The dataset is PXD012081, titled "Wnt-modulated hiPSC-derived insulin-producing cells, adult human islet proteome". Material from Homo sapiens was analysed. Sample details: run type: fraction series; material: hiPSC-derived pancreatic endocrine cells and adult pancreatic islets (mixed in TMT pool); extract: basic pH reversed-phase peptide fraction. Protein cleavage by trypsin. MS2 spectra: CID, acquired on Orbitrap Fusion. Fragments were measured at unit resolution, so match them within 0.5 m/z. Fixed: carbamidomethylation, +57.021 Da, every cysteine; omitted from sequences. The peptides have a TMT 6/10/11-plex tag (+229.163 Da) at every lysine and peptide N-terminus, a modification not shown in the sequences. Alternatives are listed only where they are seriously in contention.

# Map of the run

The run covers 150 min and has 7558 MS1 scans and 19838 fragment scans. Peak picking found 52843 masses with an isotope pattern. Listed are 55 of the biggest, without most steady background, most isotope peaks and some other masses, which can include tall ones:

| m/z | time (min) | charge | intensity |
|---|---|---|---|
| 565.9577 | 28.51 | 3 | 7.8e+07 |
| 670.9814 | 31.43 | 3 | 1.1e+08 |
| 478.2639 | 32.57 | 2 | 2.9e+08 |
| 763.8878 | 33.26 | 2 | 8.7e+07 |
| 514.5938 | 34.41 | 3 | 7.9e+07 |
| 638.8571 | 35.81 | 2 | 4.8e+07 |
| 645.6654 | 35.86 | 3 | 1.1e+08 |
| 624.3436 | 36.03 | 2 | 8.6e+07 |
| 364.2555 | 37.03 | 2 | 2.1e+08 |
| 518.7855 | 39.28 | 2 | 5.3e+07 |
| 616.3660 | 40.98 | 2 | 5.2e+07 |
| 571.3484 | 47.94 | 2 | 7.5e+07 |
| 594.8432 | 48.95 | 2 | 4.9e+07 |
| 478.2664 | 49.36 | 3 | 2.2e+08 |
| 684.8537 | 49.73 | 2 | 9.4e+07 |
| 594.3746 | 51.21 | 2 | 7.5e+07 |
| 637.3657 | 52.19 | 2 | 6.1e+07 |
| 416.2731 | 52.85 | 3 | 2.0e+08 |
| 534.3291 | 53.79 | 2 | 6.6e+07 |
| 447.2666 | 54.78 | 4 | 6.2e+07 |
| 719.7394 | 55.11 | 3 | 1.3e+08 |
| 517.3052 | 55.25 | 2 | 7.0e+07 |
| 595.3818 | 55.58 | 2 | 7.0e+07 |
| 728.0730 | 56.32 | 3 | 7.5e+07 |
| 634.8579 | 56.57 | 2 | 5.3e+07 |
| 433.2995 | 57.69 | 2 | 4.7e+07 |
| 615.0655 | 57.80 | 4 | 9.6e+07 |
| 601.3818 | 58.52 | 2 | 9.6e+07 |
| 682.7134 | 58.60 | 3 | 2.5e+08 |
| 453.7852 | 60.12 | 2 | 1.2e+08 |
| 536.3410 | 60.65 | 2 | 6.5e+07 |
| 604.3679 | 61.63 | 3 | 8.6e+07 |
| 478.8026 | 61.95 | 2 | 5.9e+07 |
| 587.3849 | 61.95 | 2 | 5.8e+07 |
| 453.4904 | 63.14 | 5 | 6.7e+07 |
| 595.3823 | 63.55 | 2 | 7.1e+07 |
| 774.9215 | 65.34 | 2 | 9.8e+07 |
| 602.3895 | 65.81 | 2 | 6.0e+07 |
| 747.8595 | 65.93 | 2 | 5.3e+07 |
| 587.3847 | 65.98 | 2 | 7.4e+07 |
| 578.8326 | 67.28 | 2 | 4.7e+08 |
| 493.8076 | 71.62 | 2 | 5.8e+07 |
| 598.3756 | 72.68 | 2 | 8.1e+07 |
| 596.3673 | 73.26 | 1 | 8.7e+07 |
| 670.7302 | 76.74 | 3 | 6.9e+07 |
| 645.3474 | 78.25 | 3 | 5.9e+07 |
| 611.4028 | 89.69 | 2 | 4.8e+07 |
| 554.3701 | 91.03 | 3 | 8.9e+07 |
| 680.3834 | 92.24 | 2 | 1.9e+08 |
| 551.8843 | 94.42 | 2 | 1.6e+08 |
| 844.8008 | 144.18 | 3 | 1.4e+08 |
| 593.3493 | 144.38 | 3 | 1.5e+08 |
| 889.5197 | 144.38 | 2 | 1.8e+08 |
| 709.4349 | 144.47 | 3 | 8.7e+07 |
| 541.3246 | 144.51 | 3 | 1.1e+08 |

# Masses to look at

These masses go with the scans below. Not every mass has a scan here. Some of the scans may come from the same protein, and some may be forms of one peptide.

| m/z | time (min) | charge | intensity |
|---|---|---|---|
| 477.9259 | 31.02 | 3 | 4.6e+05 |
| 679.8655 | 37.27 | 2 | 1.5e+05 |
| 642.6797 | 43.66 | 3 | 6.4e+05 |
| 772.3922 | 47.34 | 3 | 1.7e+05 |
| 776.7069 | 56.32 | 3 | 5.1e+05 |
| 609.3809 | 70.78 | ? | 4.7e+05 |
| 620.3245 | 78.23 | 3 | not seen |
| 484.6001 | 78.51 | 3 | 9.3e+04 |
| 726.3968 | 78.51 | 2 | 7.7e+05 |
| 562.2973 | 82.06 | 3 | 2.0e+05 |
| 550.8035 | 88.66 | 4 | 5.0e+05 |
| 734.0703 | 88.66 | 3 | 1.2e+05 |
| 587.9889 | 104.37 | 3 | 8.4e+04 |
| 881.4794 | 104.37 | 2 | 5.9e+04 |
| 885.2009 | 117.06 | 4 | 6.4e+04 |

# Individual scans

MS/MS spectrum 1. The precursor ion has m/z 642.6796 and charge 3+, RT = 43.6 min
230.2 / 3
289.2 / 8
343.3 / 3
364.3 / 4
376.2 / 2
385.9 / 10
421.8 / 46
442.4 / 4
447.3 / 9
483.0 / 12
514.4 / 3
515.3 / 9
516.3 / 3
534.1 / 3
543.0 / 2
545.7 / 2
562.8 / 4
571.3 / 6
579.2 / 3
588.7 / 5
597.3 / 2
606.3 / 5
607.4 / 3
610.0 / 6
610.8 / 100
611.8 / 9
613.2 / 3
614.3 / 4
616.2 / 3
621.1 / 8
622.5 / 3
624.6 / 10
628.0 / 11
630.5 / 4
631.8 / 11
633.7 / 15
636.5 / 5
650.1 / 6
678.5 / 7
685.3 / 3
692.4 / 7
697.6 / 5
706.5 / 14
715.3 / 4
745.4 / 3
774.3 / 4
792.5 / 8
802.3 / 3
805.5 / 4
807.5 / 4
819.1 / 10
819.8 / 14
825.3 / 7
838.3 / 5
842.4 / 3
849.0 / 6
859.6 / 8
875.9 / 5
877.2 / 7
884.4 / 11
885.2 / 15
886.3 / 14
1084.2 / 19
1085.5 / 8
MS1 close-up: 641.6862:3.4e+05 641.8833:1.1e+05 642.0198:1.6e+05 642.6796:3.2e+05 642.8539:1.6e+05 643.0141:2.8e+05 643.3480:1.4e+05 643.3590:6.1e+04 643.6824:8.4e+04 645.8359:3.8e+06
Assignments:
ion	m/z
y3	289.2
y5	515.3
y7	715.3
y8	802.3
y9	859.6
y11^2+	543.0
y13^2+	678.5
y15^2+	792.5
b1	343.3
b2	442.4
b3	571.3
b5^2+	421.8
b8^2+	562.8
b9^2+	606.3
b10^2+	650.1
b11^2+	706.5
b13^2+	819.8
y5 isotope	516.3
Sequence: LVERDPQGSSLPEGGR (confident, 99%)

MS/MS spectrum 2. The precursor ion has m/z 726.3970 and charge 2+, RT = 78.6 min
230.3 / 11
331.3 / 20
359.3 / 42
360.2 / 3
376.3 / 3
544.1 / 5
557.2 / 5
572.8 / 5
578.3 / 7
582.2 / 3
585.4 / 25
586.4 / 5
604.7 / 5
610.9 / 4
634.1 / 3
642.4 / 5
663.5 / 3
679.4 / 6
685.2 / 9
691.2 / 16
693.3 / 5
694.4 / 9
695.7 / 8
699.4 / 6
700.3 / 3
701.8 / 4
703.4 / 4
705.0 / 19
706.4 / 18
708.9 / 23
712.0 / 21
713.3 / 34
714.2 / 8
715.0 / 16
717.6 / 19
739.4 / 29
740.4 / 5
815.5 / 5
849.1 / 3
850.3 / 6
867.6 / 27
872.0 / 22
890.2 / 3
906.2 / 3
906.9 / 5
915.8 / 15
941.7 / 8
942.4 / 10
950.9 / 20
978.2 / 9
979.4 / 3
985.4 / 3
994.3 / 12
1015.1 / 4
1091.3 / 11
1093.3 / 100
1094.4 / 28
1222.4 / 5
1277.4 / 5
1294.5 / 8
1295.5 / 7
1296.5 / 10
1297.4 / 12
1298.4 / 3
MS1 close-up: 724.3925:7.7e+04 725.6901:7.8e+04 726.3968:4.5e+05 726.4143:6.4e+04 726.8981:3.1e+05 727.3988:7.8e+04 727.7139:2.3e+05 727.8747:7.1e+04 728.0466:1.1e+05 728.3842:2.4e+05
Assignments:
ion	m/z
y5	642.4
y6	739.4
y7	867.6
y9	1093.3
b1	359.3
b3	585.4
b4	713.3
b8	1091.3
a1	331.3
a3	557.2
a4	685.2
p-H2O^2+	717.6
b1 isotope	360.2
b3 isotope	586.4
b4 isotope	714.2
y6 isotope	740.4
y9 isotope	1094.4
Sequence: EPEQPPALWR (confident, 99%)

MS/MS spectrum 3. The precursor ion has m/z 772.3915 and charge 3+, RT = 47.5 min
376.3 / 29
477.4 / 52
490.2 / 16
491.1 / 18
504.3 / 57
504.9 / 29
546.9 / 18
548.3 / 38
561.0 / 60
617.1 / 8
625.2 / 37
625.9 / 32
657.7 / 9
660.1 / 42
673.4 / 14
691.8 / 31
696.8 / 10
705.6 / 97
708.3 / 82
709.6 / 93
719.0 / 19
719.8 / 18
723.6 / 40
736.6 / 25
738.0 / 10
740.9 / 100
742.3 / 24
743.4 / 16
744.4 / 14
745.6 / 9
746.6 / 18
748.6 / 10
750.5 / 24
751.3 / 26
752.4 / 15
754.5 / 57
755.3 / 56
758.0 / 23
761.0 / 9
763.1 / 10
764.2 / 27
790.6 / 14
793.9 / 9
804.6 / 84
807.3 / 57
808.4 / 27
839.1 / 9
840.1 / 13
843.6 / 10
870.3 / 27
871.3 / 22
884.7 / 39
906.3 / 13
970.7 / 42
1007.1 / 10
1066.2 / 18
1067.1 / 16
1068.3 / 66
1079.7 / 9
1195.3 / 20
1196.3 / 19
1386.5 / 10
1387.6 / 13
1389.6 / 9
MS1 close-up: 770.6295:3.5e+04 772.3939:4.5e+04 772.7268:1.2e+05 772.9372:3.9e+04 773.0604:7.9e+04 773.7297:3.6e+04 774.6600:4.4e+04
Assignments:
ion	m/z
y1	376.3
y2	491.1
y3	548.3
y4	708.3
y5	807.3
y6	906.3
y10^2+	723.6
b4	742.3
b5	870.3
b6^2+	504.3
b7^2+	561.0
b8^2+	625.2
b9^2+	705.6
b11^2+	804.6
b12^2+	884.7
b14^2+	970.7
y5 isotope	808.4
Sequence: QQQQQHIECVVCGDK (confident, 99%)

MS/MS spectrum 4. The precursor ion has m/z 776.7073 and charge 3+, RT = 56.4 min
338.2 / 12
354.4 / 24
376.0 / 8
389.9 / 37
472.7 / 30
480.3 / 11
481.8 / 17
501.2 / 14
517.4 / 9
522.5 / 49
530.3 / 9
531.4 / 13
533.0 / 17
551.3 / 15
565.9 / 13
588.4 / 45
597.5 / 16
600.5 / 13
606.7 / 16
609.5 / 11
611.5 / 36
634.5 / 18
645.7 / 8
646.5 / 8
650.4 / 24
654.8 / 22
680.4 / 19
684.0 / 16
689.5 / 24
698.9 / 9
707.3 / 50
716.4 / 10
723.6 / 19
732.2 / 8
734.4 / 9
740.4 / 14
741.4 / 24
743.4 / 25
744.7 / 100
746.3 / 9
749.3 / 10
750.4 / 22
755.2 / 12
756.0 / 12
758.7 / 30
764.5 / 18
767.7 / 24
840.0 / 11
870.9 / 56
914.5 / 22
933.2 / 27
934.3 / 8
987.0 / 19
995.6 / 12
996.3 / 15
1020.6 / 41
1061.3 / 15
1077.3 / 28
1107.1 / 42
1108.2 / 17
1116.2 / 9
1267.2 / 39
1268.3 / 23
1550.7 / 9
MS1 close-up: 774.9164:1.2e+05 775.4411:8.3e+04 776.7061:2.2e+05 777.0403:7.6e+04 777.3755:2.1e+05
Assignments:
ion	m/z
y2	338.2
y3	501.2
y4	588.4
y5	716.4
y7	933.2
y8	1020.6
y9	1107.1
y10	1267.2
y10^2+	634.5
y11^2+	684.0
y13	1550.7
y15^2+	840.0
b2	480.3
b3	551.3
b4	650.4
b5	707.3
b5^2+	354.4
b6^2+	389.9
b8^2+	481.8
b9^2+	531.4
b10^2+	611.5
b11^2+	654.8
b15^2+	870.9
b16^2+	914.5
b17^2+	996.3
b18^2+	1077.3
y6-H2O	755.2
b9-H2O^2+	522.5
b17-H2O^2+	987.0
a6	750.4
b12-H2O^2+ or b5-H2O	689.5
y7 isotope	934.3
y9 isotope	1108.2
y10 isotope	1268.3
Sequence: IHAVGAPSVCSSCGQSYYR (confident, 99%)

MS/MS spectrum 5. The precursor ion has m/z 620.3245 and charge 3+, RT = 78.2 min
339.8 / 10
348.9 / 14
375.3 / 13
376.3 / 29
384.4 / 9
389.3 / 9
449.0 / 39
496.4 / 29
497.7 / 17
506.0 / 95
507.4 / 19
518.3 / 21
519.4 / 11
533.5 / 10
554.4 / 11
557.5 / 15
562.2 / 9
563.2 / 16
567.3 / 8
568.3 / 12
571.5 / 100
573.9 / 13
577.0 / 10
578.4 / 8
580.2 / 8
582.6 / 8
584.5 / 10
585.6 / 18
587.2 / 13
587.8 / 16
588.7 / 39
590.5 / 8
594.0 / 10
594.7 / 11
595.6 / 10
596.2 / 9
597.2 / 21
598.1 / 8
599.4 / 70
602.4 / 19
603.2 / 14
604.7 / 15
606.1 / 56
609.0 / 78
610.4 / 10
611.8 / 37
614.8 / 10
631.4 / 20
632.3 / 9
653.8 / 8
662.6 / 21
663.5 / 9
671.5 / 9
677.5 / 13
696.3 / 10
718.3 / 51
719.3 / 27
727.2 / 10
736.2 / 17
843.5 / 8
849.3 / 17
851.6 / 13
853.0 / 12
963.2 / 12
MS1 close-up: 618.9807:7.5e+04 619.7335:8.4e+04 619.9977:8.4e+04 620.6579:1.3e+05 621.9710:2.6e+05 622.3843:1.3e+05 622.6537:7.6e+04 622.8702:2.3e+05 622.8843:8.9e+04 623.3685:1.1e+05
Assignments:
ion	m/z
y3	389.3
y4	518.3
y5	631.4
y6	718.3
y7	849.3
y10^2+	582.6
b4	696.3
b4^2+	348.9
b5^2+	384.4
b6^2+	449.0
b7^2+	506.0
b8^2+	571.5
b10^2+	671.5
y5 isotope	632.3
y6 isotope	719.3
Sequence: EHISAENMSLETLR (confident, 99%)

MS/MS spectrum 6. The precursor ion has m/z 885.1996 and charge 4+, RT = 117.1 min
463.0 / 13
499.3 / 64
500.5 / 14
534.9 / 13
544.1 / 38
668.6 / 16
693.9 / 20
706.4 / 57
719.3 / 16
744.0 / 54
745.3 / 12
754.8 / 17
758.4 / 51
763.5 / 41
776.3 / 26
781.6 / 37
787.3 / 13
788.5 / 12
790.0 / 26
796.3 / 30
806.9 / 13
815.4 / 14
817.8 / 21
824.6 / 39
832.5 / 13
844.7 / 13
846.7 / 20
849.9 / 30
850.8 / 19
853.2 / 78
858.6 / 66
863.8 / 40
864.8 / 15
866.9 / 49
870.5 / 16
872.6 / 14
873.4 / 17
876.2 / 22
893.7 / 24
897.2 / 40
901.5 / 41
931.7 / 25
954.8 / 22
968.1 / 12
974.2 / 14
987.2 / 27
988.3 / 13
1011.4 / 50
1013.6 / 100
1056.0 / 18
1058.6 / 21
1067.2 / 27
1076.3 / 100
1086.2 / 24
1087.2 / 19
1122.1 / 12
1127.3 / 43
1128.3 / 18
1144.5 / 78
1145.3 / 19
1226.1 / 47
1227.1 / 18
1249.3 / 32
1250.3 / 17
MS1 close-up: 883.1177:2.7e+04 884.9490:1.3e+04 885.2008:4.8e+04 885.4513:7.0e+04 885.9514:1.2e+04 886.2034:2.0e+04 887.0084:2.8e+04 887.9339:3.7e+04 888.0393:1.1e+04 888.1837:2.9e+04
Assignments:
ion	m/z
y5	499.3
y7	745.3
y14^2+	897.2
y15^2+	954.8
y16^2+	1011.4
y17^2+	1076.3
y18^2+	1144.5
y18^3+	763.5
y19^2+	1226.1
y19^3+	817.8
b5	719.3
b6	776.3
b9	1086.2
b10	1249.3
b11^2+	693.9
b12^2+	758.4
b13^2+	815.4
b14^2+	872.6
b23^3+	1013.6
y9 or b8	987.2
y5 isotope	500.5
b9 isotope	1087.2
b10 isotope	1250.3
Sequence: ETTGTGPNVYHENDTIAKYEIMDGAPVR via the M+1 peak (confident, 99%)

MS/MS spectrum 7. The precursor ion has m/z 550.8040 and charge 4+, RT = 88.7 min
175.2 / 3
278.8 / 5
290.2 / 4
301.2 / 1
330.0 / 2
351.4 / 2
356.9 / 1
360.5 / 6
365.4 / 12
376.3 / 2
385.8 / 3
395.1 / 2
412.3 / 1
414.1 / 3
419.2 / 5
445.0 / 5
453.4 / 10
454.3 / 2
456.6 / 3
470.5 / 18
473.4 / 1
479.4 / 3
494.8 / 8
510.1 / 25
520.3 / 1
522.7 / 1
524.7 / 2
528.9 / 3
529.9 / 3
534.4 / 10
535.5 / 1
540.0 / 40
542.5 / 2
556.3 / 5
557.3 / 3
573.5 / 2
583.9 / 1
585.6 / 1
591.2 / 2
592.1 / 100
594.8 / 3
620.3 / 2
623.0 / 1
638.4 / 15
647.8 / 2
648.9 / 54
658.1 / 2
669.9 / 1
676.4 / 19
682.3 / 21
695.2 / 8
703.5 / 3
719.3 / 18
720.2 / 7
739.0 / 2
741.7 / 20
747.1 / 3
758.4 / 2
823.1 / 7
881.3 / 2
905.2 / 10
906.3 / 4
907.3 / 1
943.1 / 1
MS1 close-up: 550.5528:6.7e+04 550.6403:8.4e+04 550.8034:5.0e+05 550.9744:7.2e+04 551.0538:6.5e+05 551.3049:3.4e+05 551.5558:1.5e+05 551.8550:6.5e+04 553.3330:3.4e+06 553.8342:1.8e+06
Assignments:
ion	m/z
y1	175.2
y2	290.2
y3	419.2
y4	556.3
y4^2+	278.8
y5	719.3
y6	905.2
y6^2+	453.4
y7^2+	510.1
b3^2+	365.4
b5^2+	470.5
b6^2+	534.4
b7^2+	592.1
b8^2+	648.9
b9^2+	741.7
b10^2+	823.1
b13^3+	676.4
y5 isotope	720.2
y6 isotope	906.3
Sequence: AKAPIQDIWYHEDR (confident, 99%)

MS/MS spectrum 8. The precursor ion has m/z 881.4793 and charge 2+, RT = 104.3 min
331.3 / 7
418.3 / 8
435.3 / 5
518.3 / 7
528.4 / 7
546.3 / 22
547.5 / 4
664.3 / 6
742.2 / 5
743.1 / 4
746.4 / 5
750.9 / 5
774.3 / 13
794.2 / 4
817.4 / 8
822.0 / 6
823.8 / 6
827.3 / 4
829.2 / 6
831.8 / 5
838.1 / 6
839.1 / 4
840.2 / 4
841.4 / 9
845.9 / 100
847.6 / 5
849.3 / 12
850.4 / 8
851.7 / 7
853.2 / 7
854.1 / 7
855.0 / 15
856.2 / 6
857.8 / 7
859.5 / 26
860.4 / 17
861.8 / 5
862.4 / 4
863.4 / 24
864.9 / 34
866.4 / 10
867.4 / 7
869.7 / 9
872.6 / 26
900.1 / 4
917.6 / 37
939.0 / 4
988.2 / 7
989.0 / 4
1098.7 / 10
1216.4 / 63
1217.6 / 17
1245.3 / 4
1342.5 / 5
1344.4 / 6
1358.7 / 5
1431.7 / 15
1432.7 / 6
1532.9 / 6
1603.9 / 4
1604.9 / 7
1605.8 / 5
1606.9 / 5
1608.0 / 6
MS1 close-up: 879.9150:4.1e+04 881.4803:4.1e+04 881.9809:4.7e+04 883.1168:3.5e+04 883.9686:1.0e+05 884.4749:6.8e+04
Assignments:
ion	m/z
y5	664.3
y8	917.6
y11	1216.4
y13	1431.7
b1	331.3
b2	418.3
b3	546.3
b5	774.3
b9	1098.7
b11	1358.7
b3-H2O	528.4
a3	518.3
a6	817.4
p-H2O^2+	872.6
y11 isotope	1217.6
y13 isotope	1432.7
Sequence: TSQPMAPGVFLTQR (confident, 99%)

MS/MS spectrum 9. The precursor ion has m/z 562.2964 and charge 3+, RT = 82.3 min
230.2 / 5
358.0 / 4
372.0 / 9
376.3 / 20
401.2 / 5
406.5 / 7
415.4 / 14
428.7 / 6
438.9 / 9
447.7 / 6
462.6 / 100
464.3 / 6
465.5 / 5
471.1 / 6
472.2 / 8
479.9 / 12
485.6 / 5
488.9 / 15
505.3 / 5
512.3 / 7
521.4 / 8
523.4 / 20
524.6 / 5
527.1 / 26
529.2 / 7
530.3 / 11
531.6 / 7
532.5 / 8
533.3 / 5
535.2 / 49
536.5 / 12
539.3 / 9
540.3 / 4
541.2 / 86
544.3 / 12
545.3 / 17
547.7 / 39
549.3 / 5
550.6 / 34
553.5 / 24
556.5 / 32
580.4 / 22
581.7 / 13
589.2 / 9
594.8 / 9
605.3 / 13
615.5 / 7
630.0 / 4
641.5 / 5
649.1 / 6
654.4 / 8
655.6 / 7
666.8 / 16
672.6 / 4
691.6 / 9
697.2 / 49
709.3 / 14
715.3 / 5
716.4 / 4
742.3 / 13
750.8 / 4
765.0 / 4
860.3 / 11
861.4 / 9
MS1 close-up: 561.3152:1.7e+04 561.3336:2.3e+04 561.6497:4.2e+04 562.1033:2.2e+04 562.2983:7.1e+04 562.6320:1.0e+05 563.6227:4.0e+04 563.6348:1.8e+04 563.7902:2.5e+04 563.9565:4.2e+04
Assignments:
ion	m/z
y1	376.3
y2	523.4
y3	580.4
y4	709.3
y5^2+	428.7
y7^2+	541.2
b3	605.3
b4	742.3
b4^2+	372.0
b5^2+	415.4
b6^2+	488.9
b7^2+	553.5
b8^2+	581.7
y2-H2O	505.3
b6-H2O^2+	479.9
b7-H2O^2+	544.3
p-H2O^3+	556.5
Sequence: LFDHSM[Oxidation]EGFK (confident, 99%)

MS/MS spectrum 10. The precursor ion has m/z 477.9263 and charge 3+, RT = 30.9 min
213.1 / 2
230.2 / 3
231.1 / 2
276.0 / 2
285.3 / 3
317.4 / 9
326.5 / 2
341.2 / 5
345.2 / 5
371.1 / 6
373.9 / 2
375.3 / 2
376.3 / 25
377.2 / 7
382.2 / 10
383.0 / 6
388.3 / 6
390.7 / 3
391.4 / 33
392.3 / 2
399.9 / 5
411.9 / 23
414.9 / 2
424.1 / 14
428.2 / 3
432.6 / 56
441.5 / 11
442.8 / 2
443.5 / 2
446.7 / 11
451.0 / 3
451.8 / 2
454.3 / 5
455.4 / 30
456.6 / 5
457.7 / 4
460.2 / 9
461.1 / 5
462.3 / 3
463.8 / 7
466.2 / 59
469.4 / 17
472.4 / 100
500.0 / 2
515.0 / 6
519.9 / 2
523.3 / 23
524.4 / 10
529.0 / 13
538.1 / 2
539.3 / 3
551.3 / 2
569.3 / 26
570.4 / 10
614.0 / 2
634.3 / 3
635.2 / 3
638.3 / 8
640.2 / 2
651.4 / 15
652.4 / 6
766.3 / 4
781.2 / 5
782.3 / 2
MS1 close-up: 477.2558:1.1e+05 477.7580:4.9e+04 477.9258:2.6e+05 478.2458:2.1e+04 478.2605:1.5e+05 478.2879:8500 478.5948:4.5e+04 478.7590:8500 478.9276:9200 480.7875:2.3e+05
Assignments:
ion	m/z
y1	376.3
y2	523.3
y3	651.4
y5^2+	432.6
b1	345.2
b3	569.3
b5	781.2
b5^2+	391.4
b6^2+	455.4
b7^2+	529.0
b3-H2O	551.3
b5-H2O^2+	382.2
a2	454.3
b6-NH3^2+ or b6-H2O^2+	446.7
y1 isotope	377.2
y2 isotope	524.4
b3 isotope	570.4
y3 isotope	652.4
b5 isotope	782.3
Sequence: DHSPDQFK (confident, 99%)

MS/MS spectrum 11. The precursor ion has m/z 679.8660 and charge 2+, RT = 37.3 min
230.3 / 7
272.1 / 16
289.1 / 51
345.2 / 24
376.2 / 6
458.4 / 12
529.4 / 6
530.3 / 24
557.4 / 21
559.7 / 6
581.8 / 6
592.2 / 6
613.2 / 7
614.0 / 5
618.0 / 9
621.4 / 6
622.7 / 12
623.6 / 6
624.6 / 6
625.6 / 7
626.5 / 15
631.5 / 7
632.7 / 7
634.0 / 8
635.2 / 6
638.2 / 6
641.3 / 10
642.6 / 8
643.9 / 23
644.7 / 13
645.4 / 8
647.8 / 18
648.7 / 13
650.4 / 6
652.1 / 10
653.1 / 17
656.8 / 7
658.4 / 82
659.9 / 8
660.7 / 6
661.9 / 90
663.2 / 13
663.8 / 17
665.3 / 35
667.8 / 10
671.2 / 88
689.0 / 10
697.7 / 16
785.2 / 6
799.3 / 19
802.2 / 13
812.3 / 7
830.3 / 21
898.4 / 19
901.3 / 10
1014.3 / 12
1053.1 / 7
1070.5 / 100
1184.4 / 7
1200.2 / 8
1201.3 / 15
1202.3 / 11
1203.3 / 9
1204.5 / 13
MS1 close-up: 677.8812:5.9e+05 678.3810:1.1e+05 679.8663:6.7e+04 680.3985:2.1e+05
Assignments:
ion	m/z
y2	289.1
y7	802.2
y8	901.3
y9	1014.3
b1	345.2
b2	458.4
b3	557.4
b5	799.3
b6	898.4
b8	1070.5
b9	1184.4
y7-NH3	785.2
b4-H2O	653.1
a3	529.4
Sequence: DIVNQVGDNR (confident, 99%)

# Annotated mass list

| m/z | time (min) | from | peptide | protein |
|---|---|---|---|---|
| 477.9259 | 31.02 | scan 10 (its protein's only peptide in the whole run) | DHSPDQFK | MECR (rests on one peptide) |
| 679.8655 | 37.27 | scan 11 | DIVNQVGDNR | DYNC2H1 |
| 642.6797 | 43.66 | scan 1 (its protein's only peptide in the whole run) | LVERDPQGSSLPEGGR | ZSCAN18 (rests on one peptide) |
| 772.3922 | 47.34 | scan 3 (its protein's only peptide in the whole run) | QQQQQHIECVVCGDK | NR2F2 (rests on one peptide) |
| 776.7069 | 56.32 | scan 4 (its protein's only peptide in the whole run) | IHAVGAPSVCSSCGQSYYR | ZNF787 (rests on one peptide) |
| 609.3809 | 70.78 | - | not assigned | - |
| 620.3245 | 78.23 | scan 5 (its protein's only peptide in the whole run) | EHISAENMSLETLR | XRCC4 (rests on one peptide) |
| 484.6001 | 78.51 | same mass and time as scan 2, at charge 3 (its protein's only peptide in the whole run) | EPEQPPALWR | LPCAT1 (rests on one peptide) |
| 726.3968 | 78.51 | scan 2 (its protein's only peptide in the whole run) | EPEQPPALWR | LPCAT1 (rests on one peptide) |
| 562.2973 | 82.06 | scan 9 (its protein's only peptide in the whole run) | LFDHSM[Oxidation]EGFK | PCSK5 (rests on one peptide) |
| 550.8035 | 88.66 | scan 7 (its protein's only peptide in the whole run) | AKAPIQDIWYHEDR | MRPS23 (rests on one peptide) |
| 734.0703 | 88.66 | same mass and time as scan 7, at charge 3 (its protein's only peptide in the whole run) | AKAPIQDIWYHEDR | MRPS23 (rests on one peptide) |
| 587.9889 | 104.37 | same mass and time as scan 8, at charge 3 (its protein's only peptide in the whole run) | TSQPMAPGVFLTQR | PHF2 (rests on one peptide) |
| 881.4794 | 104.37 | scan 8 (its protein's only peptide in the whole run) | TSQPMAPGVFLTQR | PHF2 (rests on one peptide) |
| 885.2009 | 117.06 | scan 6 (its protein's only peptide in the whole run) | ETTGTGPNVYHENDTIAKYEIMDGAPVR via the M+1 peak | VPS26B (rests on one peptide) |